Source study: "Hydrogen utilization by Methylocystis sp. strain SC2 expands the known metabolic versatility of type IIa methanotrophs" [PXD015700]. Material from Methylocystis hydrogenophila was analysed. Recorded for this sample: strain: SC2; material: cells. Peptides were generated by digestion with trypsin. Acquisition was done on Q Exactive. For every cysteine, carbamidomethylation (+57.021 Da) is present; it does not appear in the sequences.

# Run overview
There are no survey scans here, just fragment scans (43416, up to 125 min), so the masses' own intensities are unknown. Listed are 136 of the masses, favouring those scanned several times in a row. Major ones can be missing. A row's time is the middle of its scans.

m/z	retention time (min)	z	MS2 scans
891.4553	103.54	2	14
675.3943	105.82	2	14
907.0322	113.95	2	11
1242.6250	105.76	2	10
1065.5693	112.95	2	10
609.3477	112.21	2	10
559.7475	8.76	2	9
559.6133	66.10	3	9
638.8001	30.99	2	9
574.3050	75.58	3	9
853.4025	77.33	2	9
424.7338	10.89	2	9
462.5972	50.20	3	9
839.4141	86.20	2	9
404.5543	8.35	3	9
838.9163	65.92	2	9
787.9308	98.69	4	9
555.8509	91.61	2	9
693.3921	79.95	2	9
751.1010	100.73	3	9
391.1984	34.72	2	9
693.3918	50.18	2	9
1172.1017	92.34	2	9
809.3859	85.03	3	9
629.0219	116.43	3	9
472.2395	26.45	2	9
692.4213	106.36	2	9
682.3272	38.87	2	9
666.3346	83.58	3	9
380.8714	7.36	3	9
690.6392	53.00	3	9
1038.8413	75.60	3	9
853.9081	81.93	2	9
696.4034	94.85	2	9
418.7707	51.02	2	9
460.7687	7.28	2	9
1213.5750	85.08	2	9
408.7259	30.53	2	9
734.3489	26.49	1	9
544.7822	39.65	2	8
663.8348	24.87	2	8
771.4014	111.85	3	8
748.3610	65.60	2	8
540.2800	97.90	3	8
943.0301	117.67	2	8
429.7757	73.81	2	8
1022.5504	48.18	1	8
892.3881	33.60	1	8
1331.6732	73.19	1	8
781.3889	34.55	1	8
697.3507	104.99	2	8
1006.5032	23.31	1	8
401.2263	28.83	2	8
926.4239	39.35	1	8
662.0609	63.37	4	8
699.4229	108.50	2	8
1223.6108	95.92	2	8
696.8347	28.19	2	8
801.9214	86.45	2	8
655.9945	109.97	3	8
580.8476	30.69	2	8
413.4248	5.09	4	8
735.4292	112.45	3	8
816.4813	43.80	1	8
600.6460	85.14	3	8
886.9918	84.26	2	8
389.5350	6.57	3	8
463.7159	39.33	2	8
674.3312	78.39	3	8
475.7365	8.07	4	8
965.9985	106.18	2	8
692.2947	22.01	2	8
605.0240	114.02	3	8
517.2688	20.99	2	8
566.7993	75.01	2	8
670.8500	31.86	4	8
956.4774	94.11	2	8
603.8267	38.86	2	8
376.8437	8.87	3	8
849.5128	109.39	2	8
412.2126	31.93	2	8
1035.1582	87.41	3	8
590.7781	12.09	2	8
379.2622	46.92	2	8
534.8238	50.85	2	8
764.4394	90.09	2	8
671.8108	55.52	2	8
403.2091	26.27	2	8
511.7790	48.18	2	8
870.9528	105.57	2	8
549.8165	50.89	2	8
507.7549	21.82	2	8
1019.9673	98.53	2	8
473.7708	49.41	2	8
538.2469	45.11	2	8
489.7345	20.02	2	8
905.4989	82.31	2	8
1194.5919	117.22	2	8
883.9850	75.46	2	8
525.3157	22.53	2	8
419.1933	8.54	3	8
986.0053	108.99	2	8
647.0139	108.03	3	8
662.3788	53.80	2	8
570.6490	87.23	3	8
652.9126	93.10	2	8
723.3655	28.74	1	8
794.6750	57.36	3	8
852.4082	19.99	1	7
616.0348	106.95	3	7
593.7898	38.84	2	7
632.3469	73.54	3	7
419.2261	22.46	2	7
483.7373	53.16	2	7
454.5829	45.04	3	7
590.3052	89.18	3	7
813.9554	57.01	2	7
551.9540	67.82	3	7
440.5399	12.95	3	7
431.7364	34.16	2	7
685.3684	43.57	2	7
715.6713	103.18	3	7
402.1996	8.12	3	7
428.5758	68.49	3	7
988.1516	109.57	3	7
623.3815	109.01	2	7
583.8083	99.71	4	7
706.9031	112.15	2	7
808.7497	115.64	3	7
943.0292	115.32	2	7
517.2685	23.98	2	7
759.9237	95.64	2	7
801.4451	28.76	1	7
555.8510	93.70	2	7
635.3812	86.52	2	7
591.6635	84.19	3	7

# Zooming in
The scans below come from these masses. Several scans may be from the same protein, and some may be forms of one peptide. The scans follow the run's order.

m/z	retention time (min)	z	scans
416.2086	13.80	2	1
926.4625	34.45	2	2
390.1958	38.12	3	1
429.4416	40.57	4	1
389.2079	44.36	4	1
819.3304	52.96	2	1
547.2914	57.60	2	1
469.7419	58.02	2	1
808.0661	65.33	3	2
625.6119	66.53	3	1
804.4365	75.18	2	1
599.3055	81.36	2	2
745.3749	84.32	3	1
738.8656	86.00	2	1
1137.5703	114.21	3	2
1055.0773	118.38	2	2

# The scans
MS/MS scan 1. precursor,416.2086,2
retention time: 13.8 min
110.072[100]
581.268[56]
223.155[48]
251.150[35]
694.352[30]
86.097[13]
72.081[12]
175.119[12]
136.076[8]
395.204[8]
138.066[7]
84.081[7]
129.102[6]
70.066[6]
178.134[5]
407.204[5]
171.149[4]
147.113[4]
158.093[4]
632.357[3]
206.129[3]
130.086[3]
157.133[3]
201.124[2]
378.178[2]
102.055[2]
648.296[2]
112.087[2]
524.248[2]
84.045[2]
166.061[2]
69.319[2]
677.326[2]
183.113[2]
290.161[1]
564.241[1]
Ion assignments: 175.119 y1 +R, 395.204 y3 +GY, 524.248 y4 +E, 581.268 y5 +G, 694.352 y6 +L, 251.150 b2 +HL, 158.093 y1-NH3, 378.178 y3-NH3, 564.241 y5-NH3, 677.326 y6-NH3, 290.161 b3-H2O, 223.155 a2, 407.204 prec-H2O²⁺, 84.045 Imm-E-H2O, 86.097 Imm-L/I, 102.055 Imm-E, 110.072 Imm-H, 112.087 Imm-R-NH3, 136.076 Imm-Y
Peptide matches:
#1 HLGEGYR | 0.99
Protein: Amidinotransferase (EHO51_11005, A0A3G8M5H4, Methylocystis rosea)

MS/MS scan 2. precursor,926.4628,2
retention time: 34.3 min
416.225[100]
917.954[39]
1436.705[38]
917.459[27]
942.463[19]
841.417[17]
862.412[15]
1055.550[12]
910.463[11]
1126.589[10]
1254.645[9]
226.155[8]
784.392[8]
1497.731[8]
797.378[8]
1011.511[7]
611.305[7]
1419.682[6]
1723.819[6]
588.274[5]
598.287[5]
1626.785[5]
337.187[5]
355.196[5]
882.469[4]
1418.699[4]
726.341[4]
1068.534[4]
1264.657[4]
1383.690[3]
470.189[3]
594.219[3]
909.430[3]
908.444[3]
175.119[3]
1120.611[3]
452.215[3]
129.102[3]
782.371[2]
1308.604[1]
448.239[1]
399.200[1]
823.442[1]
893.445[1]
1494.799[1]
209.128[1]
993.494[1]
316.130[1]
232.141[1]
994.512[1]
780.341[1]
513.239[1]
Ion assignments: -
Peptide matches: no peptide assigned

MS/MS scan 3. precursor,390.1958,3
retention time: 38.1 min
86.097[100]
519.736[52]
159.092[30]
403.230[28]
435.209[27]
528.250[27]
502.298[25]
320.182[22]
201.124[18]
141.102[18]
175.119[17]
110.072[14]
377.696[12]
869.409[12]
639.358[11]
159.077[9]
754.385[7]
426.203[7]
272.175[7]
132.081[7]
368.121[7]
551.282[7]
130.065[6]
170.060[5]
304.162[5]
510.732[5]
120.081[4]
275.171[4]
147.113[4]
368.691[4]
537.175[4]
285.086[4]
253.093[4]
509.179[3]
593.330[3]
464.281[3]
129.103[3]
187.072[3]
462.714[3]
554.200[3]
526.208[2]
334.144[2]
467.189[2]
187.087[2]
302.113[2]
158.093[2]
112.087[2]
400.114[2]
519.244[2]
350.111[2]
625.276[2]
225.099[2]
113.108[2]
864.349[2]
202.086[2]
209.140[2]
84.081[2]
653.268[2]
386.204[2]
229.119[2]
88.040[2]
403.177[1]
Ion assignments: -
Peptide matches: no confident match

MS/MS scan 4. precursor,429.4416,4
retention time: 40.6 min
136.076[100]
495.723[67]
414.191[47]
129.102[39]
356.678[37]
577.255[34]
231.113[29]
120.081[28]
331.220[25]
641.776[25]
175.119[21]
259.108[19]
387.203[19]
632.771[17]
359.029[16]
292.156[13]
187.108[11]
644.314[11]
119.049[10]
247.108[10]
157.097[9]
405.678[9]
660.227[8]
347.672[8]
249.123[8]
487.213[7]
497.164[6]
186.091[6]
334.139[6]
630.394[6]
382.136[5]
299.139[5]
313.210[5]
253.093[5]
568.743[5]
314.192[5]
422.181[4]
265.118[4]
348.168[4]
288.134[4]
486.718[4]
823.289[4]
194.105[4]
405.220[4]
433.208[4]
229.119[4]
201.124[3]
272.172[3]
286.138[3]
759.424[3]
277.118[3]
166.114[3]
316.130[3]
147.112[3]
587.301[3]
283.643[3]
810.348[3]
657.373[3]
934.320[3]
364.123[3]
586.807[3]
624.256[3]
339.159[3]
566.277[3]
Ion assignments: 175.119 y1 +R, 331.220 y2 +R, 166.114 y2²⁺, 292.156 y4²⁺ +HD, 356.678 y5²⁺ +E, 414.191 y6²⁺ +D, 495.723 y7²⁺ +Y, 577.255 y8²⁺ +Y, 641.776 y9²⁺ +E, 277.118 b2 +EF, 334.139 b3 +G, 433.208 b4 +V, 313.210 y2-H2O, 314.192 y2-NH3, 566.277 y4-NH3, 283.643 y4-NH3²⁺, 347.672 y5-H2O²⁺, 348.168 y5-NH3²⁺, 810.348 y6-NH3, 405.678 y6-NH3²⁺, 486.718 y7-H2O²⁺, 487.213 y7-NH3²⁺, 568.743 y8-NH3²⁺, 632.771 y9-H2O²⁺, 259.108 b2-H2O, 316.130 b3-H2O, 249.123 a2, 129.102 internal GV-CO, 157.097 internal GV, 201.124 internal VE-CO, 229.119 internal VE, 253.093 internal HD, 286.138 internal GVE, 364.123 internal DEH-H2O, 382.136 internal DEH, 497.164 internal DEHD, 120.081 Imm-F, 136.076 Imm-Y
Peptide matches:
#1 EFGVEYYDEHDRR | 0.99
Protein: 3-isopropylmalate dehydratase large subunit (leuC, A0ABX6EH57, Methylocystis rosea)

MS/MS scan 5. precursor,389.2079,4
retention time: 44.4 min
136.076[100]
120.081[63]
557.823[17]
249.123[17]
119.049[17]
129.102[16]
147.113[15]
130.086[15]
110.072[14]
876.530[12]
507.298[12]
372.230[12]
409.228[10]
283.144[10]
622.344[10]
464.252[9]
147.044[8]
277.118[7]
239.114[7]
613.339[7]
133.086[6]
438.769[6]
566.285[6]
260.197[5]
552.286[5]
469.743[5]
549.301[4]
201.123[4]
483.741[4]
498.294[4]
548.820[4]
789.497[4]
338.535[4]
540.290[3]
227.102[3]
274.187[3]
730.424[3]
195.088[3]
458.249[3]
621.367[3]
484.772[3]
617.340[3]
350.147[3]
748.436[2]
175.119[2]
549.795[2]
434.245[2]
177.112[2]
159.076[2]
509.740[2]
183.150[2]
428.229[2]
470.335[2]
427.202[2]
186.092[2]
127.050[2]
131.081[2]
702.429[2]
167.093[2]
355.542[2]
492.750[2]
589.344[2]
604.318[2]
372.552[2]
Ion assignments: 147.113 y1 +K, 260.197 y2 +L, 470.335 y4 +PI, 789.497 y6 +YR, 876.530 y7 +S, 438.769 y7²⁺, 507.298 y8²⁺ +H, 338.535 y8³⁺, 557.823 y9²⁺ +T, 622.344 y10²⁺ +E, 464.252 y11³⁺ +F, 129.102 y1-H2O, 130.086 y1-NH3, 498.294 y8-H2O²⁺, 548.820 y9-H2O²⁺, 613.339 y10-H2O²⁺, 283.144 a2, 239.114 internal TH, 249.123 internal FE-CO, 277.118 internal FE, 110.072 Imm-H, 120.081 Imm-F, 136.076 Imm-Y
Peptide matches:
#1 YFETHSYRPILK | 0.99
Protein: a variant or close relative of Amidinotransferase (EHO51_11005, A0A3G8M5H4, Methylocystis rosea)

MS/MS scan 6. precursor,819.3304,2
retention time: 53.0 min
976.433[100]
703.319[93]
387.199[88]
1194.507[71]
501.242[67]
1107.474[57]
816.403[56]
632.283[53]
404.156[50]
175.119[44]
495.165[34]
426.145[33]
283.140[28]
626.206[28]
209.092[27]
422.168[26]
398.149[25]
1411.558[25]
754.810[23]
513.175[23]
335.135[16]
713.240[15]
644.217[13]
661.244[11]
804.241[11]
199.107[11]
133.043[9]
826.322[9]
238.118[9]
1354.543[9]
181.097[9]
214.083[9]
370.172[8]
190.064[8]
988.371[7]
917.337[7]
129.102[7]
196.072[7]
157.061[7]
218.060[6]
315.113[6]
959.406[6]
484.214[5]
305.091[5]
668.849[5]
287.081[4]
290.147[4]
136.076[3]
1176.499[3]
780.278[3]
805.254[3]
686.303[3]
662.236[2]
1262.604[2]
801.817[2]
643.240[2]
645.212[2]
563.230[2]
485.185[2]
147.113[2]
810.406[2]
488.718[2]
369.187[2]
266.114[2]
Ion assignments: 175.119 y1 +R, 290.147 y2 +D, 387.199 y3 +P, 501.242 y4 +N, 632.283 y5 +M, 703.319 y6 +A, 816.403 y7 +L, 976.433 y8 +C, 488.718 y8²⁺, 1107.474 y9 +M, 1194.507 y10 +S, 1354.543 y11 +C, 1411.558 y12 +G, 754.810 y13²⁺ +P, 369.187 y3-H2O, 370.172 y3-NH3, 484.214 y4-NH3, 959.406 y8-NH3, 1176.499 y10-H2O, 209.092 b2-H2O, 266.114 b3-H2O, 426.145 b4-H2O, 513.175 b5-H2O, 644.217 b6-H2O, 804.241 b7-H2O, 917.337 b8-H2O, 988.371 b9-H2O, 199.107 a2, 190.064 internal GC-CO, 218.060 internal GC, 287.081 internal GCS-H2O, 305.091 internal GCS, 315.113 internal PGC, 133.043 Imm-C(cam)
Peptide matches:
#1 EPGCSMCLAMNPDR | 0.99
Protein: 3-isopropylmalate dehydratase large subunit (leuC, A0ABX6EH57, Methylocystis rosea)

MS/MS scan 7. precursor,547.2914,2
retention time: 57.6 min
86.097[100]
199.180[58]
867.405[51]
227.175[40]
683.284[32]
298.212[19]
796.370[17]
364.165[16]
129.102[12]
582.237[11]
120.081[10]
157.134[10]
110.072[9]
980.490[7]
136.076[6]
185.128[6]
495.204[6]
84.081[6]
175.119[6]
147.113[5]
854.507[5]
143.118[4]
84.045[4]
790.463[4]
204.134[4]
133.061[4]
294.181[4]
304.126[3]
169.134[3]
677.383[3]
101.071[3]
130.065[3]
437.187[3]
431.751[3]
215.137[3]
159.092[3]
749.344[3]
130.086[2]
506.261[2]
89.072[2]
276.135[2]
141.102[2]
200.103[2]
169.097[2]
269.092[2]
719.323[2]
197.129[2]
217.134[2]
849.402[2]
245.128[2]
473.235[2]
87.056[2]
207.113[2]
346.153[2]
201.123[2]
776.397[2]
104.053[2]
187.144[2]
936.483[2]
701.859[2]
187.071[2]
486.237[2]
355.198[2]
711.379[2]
Ion assignments: 147.113 y1 +K, 204.134 y2 +G, 364.165 y3 +C, 495.204 y4 +M, 582.237 y5 +S, 683.284 y6 +T, 796.370 y7 +I, 867.405 y8 +A, 980.490 y9 +L, 227.175 b2 +IL, 298.212 b3 +A, 129.102 y1-H2O, 130.086 y1-NH3, 346.153 y3-H2O, 849.402 y8-H2O, 199.180 a2, 157.134 internal LA-CO, 185.128 internal LA, 187.144 internal IT-CO, 197.129 internal IT-H2O, 215.137 internal IT, 84.081 Imm-K-NH3, 86.097 Imm-L/I, 104.053 Imm-M
Peptide matches:
#1 ILAITSMCGK | 0.99
Protein: Amidinotransferase (EHO51_11005, A0A3G8M5H4, Methylocystis rosea)

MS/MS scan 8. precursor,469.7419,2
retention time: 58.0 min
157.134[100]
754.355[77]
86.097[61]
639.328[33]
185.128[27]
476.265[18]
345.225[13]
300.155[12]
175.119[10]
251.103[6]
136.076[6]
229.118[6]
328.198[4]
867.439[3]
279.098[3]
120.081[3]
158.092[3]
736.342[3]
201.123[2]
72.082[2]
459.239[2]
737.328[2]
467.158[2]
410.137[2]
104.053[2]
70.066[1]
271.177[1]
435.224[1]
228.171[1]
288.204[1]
Ion assignments: 175.119 y1 +R, 288.204 y2 +L, 345.225 y3 +G, 476.265 y4 +M, 639.328 y5 +Y, 754.355 y6 +D, 867.439 y7 +L, 185.128 b2 +AL, 300.155 b3 +D, 158.092 y1-NH3, 271.177 y2-NH3, 328.198 y3-NH3, 459.239 y4-NH3, 736.342 y6-H2O, 737.328 y6-NH3, 157.134 a2, 201.123 internal LD-CO, 229.118 internal LD, 251.103 internal DY-CO, 279.098 internal DY, 410.137 internal DYM, 467.158 internal DYMG, 86.097 Imm-L/I, 104.053 Imm-M, 136.076 Imm-Y
Peptide matches:
#1 ALDYMGLR | 0.99
Protein: 3-isopropylmalate dehydratase large subunit (leuC, A0ABX6EH57, Methylocystis rosea)

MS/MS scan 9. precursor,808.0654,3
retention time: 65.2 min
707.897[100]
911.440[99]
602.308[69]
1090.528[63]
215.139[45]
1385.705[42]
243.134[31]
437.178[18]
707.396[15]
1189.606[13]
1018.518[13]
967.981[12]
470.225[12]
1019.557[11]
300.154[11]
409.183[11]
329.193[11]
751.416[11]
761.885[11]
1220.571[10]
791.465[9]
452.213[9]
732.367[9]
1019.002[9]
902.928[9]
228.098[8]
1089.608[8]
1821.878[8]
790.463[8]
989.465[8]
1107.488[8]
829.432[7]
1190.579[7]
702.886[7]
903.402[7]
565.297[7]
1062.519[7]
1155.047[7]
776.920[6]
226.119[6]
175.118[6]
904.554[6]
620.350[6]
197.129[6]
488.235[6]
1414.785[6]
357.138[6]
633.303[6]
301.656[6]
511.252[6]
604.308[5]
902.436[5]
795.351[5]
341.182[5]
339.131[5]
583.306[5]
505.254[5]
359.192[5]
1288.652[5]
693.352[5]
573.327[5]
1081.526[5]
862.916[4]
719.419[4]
Ion assignments: 175.118 y1 +R, 505.254 y5, 602.308 y6 +P, 301.656 y6²⁺, 829.432 y8 +NI, 989.465 y9 +C, 1090.528 y10 +T, 1288.652 y12 +VV, 1385.705 y13 +P, 693.352 y13²⁺, 761.885 y14²⁺ +H, 862.916 y16²⁺ +SD, 1821.878 y17 +P, 911.440 y17²⁺, 967.981 y18²⁺ +I, 1018.518 y19²⁺ +T, 1155.047 y22²⁺ +EGS, 243.134 b2 +LE, 300.154 b3 +G, 488.235 b5 +ST, 902.928 y17-NH3²⁺, 1081.526 y21-H2O²⁺, 470.225 b5-H2O, 583.306 b6-H2O, 902.436 b17-NH3²⁺, 215.139 a2, 197.129 internal PV, 359.192 internal GSTI, 437.178 internal PSDH, 633.303 internal PSDHPV
Peptide matches:
#1 LEGSTIPSDHPVVTCNIPGMAAR | 0.99
Protein: Amidinotransferase (EHO51_11005, A0A3G8M5H4, Methylocystis rosea)

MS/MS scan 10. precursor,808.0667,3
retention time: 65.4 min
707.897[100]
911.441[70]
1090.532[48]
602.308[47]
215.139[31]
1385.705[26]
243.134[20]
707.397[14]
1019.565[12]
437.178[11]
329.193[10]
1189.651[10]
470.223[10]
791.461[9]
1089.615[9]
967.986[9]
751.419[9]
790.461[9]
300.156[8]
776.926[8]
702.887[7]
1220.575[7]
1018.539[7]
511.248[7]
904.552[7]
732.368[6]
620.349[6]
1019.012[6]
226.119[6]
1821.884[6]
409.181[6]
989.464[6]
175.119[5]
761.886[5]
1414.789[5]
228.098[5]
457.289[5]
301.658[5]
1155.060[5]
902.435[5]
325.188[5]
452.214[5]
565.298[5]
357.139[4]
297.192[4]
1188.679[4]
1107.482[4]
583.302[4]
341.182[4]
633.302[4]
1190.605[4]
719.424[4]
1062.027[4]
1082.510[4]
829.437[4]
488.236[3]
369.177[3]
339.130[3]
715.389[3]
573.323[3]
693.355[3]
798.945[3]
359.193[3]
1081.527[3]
The same precursor as scan 9 and at about the same time. The peaks in common include that scan's y9, y13, y13²⁺, y14²⁺, y17, y17²⁺, y18²⁺ and y22²⁺.
Ion assignments: 175.119 y1 +R, 602.308 y6, 301.658 y6²⁺, 715.389 y7 +I, 829.437 y8 +N, 989.464 y9 +C, 1385.705 y13, 693.355 y13²⁺, 761.886 y14²⁺ +H, 1821.884 y17 +PSD, 911.441 y17²⁺, 967.986 y18²⁺ +I, 1062.027 y20²⁺ +ST, 1155.060 y22²⁺ +EG, 243.134 b2 +LE, 300.156 b3 +G, 488.236 b5 +ST, 1081.527 y21-H2O²⁺, 369.177 b4-H2O, 470.223 b5-H2O, 583.302 b6-H2O, 902.435 b17-NH3²⁺, 215.139 a2, 325.188 internal NIP, 359.193 internal GSTI, 437.178 internal PSDH, 633.302 internal PSDHPV
Peptide matches:
#1 LEGSTIPSDHPVVTCNIPGMAAR | 0.99
Protein: Amidinotransferase (EHO51_11005, A0A3G8M5H4, Methylocystis rosea)

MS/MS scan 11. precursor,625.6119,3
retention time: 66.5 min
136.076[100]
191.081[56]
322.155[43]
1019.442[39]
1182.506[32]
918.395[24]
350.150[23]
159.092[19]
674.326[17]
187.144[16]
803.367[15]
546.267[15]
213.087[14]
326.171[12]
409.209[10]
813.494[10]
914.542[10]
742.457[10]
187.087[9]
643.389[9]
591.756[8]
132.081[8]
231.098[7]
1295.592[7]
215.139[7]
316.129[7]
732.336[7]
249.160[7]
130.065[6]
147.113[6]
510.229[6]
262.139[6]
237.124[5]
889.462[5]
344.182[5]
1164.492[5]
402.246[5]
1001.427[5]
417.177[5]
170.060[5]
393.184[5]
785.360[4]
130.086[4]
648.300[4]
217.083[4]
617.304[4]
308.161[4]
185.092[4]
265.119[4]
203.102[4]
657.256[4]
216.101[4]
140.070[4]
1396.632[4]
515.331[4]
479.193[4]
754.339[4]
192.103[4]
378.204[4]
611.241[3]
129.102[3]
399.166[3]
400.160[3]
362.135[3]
Ion assignments: 147.113 y1 +K, 262.139 y2 +D, 409.209 y3 +F, 546.267 y4 +H, 617.304 y5 +A, 674.326 y6 +G, 803.367 y7 +E, 918.395 y8 +D, 1019.442 y9 +T, 510.229 y9²⁺, 1182.506 y10 +Y, 591.756 y10²⁺, 1295.592 y11 +L, 648.300 y11²⁺, 1396.632 y12 +T, 350.150 b2 +YW, 479.193 b3 +E, 129.102 y1-H2O, 130.086 y1-NH3, 785.360 y7-H2O, 393.184 y7-H2O²⁺, 1001.427 y9-H2O, 1164.492 y10-H2O, 754.339 y13-H2O²⁺, 322.155 a2, 187.144 internal TL-CO, 203.102 internal ET-CO, 213.087 internal ET-H2O, 215.139 internal TL, 217.083 internal TD, 231.098 internal ET, 237.124 internal YT-CO, 265.119 internal YT, 316.129 internal WE, 326.171 internal ETL-H2O, 344.182 internal ETL, 378.204 internal TLY, 399.166 internal WET-H2O, 400.160 internal HFD, 417.177 internal WET, 136.076 Imm-Y, 159.092 Imm-W
Peptide matches:
#1 YWETLYTDEGAHFDK | 0.99
Protein: 3-isopropylmalate dehydratase large subunit (leuC, A0ABX6EH57, Methylocystis rosea)

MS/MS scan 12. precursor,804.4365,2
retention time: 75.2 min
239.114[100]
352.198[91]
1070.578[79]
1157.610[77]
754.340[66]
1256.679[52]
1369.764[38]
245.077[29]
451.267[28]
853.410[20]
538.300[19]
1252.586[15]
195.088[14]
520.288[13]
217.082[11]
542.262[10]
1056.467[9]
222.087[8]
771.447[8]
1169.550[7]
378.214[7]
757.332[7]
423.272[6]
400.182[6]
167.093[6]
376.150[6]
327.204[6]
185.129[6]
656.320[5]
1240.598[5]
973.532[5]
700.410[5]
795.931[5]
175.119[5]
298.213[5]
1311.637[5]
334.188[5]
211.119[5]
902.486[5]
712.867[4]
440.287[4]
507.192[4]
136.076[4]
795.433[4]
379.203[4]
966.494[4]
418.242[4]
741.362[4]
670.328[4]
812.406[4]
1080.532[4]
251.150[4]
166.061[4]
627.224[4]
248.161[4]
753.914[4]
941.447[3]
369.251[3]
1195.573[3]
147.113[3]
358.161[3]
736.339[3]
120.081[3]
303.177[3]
Ion assignments: 175.119 y1 +R, 303.177 y3 +AG, 700.410 y8, 771.447 y9 +A, 902.486 y10 +M, 973.532 y11 +A, 1070.578 y12 +P, 1157.610 y13 +S, 1256.679 y14 +V, 1369.764 y15 +L, 753.914 y16²⁺ +H, 239.114 b2 +TH, 352.198 b3 +L, 451.267 b4 +V, 538.300 b5 +S, 334.188 b3-H2O, 520.288 b5-H2O, 211.119 a2, 423.272 a4, 795.433 prec-H2O²⁺, 795.931 prec-NH3²⁺, 185.129 internal AI, 251.150 internal HL, 327.204 internal AAAI
Peptide matches:
#1 THLVSPAMAAAAAIAGR | 0.99
Protein: a variant or close relative of 3-isopropylmalate dehydratase large subunit (leuC, A0ABX6EH57, Methylocystis rosea)
Likely also present: DEIGDNLVPDYMTK (2+, m/z 805.37): 147.113 y1, 245.077 b2, 248.161 y2, 358.161 b3, 379.203 y3, 542.262 y4, 754.340 y6, 757.332 b7, 853.410 y7, 966.494 y8, 1080.532 y9, 1195.573 y10, 1252.586 y11

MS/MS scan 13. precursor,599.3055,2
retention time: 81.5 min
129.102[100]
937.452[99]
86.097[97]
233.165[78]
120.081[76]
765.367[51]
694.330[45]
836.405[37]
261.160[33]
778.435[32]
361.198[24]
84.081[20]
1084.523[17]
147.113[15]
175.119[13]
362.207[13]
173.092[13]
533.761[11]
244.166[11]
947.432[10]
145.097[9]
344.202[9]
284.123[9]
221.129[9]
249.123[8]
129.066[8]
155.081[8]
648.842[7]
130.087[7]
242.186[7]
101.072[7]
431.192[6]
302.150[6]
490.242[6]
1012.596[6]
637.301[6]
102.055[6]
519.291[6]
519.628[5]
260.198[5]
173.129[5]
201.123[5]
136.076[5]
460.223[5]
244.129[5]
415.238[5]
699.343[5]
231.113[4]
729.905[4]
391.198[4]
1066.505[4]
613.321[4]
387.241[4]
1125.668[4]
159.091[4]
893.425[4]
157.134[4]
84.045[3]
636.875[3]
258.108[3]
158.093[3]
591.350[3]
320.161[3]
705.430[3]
Ion assignments: 175.119 y1 +R, 361.198 y2 +W, 490.242 y3 +E, 694.330 y5 +GF, 765.367 y6 +A, 836.405 y7 +A, 937.452 y8 +T, 1084.523 y9 +F, 261.160 b2 +IF, 362.207 b3 +T, 158.093 y1-NH3, 460.223 y8-H2O²⁺, 1066.505 y9-H2O, 533.761 y9-H2O²⁺, 415.238 b4-H2O, 233.165 a2, 101.072 internal AG-CO, 129.066 internal AG, 145.097 internal TA-CO, 155.081 internal TA-H2O, 173.092 internal TA, 221.129 internal FT-CO, 231.113 internal FT-H2O, 244.129 internal TAA, 249.123 internal FT, 302.150 internal FTA-H2O, 320.161 internal FTA, 391.198 internal FTAA, 84.045 Imm-E-H2O, 86.097 Imm-L/I, 102.055 Imm-E, 120.081 Imm-F, 159.091 Imm-W
Peptide matches:
#1 IFTAAGFEWR | 0.99
Protein: 3-isopropylmalate dehydratase large subunit (leuC, A0ABX6EH57, Methylocystis rosea)

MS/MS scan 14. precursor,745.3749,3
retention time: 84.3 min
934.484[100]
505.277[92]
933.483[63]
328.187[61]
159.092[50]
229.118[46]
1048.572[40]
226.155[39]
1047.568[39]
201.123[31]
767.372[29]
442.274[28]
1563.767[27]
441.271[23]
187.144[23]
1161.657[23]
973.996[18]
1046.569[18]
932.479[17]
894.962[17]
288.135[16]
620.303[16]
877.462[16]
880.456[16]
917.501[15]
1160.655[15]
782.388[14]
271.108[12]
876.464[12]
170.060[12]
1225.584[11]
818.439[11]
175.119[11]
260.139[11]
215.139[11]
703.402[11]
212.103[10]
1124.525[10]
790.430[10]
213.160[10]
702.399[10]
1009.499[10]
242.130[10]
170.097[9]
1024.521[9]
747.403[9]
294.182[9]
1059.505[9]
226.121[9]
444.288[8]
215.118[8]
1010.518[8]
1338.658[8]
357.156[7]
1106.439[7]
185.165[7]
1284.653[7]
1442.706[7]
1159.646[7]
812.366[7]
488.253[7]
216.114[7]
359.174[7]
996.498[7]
Ion assignments: 294.182 y2 +FK, 505.277 y4 +PN, 620.303 y5 +D, 767.372 y6 +F, 880.456 y7 +L, 1009.499 y8 +E, 1124.525 y9 +D, 1225.584 y10 +T, 1338.658 y11 +L, 1563.767 y13 +PQ, 782.388 y13²⁺, 894.962 y15²⁺ +PK, 973.996 y17²⁺ +SA, 1024.521 y18²⁺ +T, 288.135 b2 +WT, 488.253 y4-NH3, 357.156 b3-H2O, 260.139 a2, 359.174 internal PNF, 159.092 Imm-W
Peptide matches:
#1 WTSAPKPQLTDELFDPNFK | 0.99
Protein: Amidinotransferase (EHO51_11005, A0A3G8M5H4, Methylocystis rosea)

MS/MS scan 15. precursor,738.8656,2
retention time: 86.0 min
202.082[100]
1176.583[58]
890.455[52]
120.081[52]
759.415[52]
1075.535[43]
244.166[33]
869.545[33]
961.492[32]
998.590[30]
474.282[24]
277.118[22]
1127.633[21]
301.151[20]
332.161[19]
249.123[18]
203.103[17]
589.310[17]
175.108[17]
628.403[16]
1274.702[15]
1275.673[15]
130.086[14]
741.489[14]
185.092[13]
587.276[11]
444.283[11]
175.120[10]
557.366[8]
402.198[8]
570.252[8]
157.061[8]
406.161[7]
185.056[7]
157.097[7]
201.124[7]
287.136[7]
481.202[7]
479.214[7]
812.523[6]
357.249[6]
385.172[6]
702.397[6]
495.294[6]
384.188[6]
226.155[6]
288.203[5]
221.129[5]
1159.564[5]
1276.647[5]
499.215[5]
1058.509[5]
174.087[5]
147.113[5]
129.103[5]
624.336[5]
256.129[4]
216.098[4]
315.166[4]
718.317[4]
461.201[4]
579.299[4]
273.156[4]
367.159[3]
Ion assignments: 175.120 y1 +R, 288.203 y2 +L, 474.282 y3 +W, 589.310 y4 +D, 702.397 y5 +I, 759.415 y6 +G, 890.455 y7 +M, 961.492 y8 +A, 1075.535 y9 +N, 1176.583 y10 +T, 202.082 b2 +SN, 301.151 b3 +V, 402.198 b4 +T, 587.276 b6 +NA, 718.317 b7 +M, 1058.509 y9-NH3, 1159.564 y10-NH3, 185.056 b2-NH3, 384.188 b4-H2O, 385.172 b4-NH3, 499.215 b5-NH3, 570.252 b6-NH3, 174.087 a2, 273.156 a3, 201.124 internal VT, 216.098 internal TN, 287.136 internal TNA, 315.166 internal NVT
Peptide matches:
#1 SNVTNAMGIDWLR | 0.99
Protein: Amidinotransferase (EHO51_11005, A0A3G8M5H4, Methylocystis rosea)
Likely also present: TTFEEGALALSLPK (2+, m/z 738.90): 147.113 y1, 203.103 b2, 244.166 y2, 357.249 y3, 444.283 y4, 479.214 b4, 557.366 y5, 628.403 y6, 741.489 y7, 812.523 y8, 869.545 y9, 998.590 y10, 1127.633 y11, 1274.702 y12

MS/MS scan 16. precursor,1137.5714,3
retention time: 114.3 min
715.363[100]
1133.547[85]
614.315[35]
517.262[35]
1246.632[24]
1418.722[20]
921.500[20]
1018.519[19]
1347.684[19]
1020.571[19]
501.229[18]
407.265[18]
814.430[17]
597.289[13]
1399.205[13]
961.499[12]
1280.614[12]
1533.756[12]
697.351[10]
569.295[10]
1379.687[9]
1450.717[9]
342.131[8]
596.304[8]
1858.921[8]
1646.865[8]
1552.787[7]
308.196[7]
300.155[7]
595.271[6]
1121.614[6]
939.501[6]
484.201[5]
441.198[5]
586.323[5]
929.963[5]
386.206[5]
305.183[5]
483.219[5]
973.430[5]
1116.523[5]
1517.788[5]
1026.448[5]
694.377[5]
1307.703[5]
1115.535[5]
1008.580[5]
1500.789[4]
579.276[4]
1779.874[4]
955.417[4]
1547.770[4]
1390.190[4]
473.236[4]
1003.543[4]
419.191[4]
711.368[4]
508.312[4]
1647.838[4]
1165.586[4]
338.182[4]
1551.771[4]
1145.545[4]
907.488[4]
Ion assignments: 305.183 y3 +SAK, 517.262 y5 +PD, 715.363 y7 +PT, 814.430 y8 +V, 961.499 y9 +F, 1018.519 y10 +G, 1133.547 y11 +D, 1246.632 y12 +I, 1347.684 y13 +T, 1418.722 y14 +A, 1517.788 y15 +V, 1858.921 y18 +PED, 929.963 y18²⁺, 1145.545 y22²⁺, 1399.205 y27²⁺, 300.155 b3 +LDA, 501.229 b5 +SN, 614.315 b6 +L, 711.368 b7 +P, 921.500 b9 +PI, 1020.571 b10 +V, 1121.614 b11 +T, 1307.703 b12 +W, 1552.787 b15 +GTS, 697.351 y7-H2O, 1115.535 y11-H2O, 1116.523 y11-NH3, 1390.190 y27-H2O²⁺, 1547.770 y30-NH3²⁺, 483.219 b5-H2O, 484.201 b5-NH3, 596.304 b6-H2O, 597.289 b6-NH3, 1003.543 b10-NH3, 473.236 a5, 586.323 a6, 308.196 internal LPP, 342.131 internal PED, 386.206 internal ASNL, 407.265 internal PPIV, 419.191 internal DGFV, 441.198 internal PEDV, 508.312 internal PPIVT
Peptide matches:
#1 LDASNLPPIVTWGTSPEDVATIDGFVPTPDSAK | 0.99
Protein: a variant or close relative of 3-isopropylmalate dehydratase large subunit (leuC, A0ABX6EH57, Methylocystis rosea)

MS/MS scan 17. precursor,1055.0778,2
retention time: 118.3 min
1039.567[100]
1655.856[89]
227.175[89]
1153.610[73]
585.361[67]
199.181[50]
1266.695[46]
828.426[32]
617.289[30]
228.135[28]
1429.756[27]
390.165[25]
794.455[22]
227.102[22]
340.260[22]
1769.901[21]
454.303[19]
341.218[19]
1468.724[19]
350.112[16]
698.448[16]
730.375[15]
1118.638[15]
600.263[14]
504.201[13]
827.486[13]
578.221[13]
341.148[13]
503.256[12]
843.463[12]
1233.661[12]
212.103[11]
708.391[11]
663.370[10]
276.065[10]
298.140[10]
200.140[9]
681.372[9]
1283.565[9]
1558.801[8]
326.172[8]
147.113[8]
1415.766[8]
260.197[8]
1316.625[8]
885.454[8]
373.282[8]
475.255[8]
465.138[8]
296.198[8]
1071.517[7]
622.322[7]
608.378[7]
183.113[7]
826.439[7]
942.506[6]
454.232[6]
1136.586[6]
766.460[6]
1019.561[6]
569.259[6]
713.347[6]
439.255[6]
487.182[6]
Ion assignments: 147.113 y1 +K, 260.197 y2 +L, 373.282 y3 +I, 585.361 y5 +PD, 698.448 y6 +L, 827.486 y7 +E, 942.506 y8 +D, 1039.567 y9 +P, 1153.610 y10 +N, 1266.695 y11 +I, 1429.756 y12 +Y, 1558.801 y13 +E, 1655.856 y14 +P, 828.426 y14²⁺, 1769.901 y15 +N, 885.454 y15²⁺, 227.175 b2 +LL, 340.260 b3 +I, 454.303 b4 +N, 843.463 b7 +PEY, 1136.586 y10-NH3, 663.370 b6-NH3, 826.439 b7-NH3, 199.181 a2, 200.140 internal IN-CO, 212.103 internal NP, 227.102 internal PE, 228.135 internal IN, 326.172 internal LPD, 341.148 internal NPE, 341.218 internal LIN, 390.165 internal PEY, 439.255 internal LPDI, 454.232 internal INPE, 617.289 internal PEYIN
Peptide matches:
#1 LLINPEYINPDELPDILK | 0.99
Protein: Amidinotransferase (EHO51_11005, A0A3G8M5H4, Methylocystis rosea)

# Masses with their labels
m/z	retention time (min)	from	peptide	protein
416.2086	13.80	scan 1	HLGEGYR	Amidinotransferase (A0A3G8M5H4)
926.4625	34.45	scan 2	not assigned	-
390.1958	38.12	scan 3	not assigned	-
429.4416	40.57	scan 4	EFGVEYYDEHDRR	leuC
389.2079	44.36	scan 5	YFETHSYRPILK	a variant or close relative of Amidinotransferase (A0A3G8M5H4)
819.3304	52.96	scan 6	EPGCSMCLAMNPDR	leuC
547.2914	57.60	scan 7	ILAITSMCGK	Amidinotransferase (A0A3G8M5H4)
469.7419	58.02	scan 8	ALDYMGLR	leuC
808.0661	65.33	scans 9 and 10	LEGSTIPSDHPVVTCNIPGMAAR	Amidinotransferase (A0A3G8M5H4)
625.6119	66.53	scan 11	YWETLYTDEGAHFDK	leuC
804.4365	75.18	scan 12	THLVSPAMAAAAAIAGR	a variant or close relative of leuC
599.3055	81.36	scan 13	IFTAAGFEWR	leuC
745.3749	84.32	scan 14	WTSAPKPQLTDELFDPNFK	Amidinotransferase (A0A3G8M5H4)
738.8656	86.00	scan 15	SNVTNAMGIDWLR	Amidinotransferase (A0A3G8M5H4)
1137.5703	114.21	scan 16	LDASNLPPIVTWGTSPEDVATIDGFVPTPDSAK	a variant or close relative of leuC
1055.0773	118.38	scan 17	LLINPEYINPDELPDILK	Amidinotransferase (A0A3G8M5H4)

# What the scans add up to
- Scans 1, 5, 7, 9, 10, 14, 15 and 17: 7 peptides of Amidinotransferase (EHO51_11005, A0A3G8M5H4, Methylocystis rosea) or of its close relatives.
- Scans 4, 6, 8, 11, 12, 13 and 16: 7 peptides of 3-isopropylmalate dehydratase large subunit (leuC, A0ABX6EH57, Methylocystis rosea) or of its close relatives.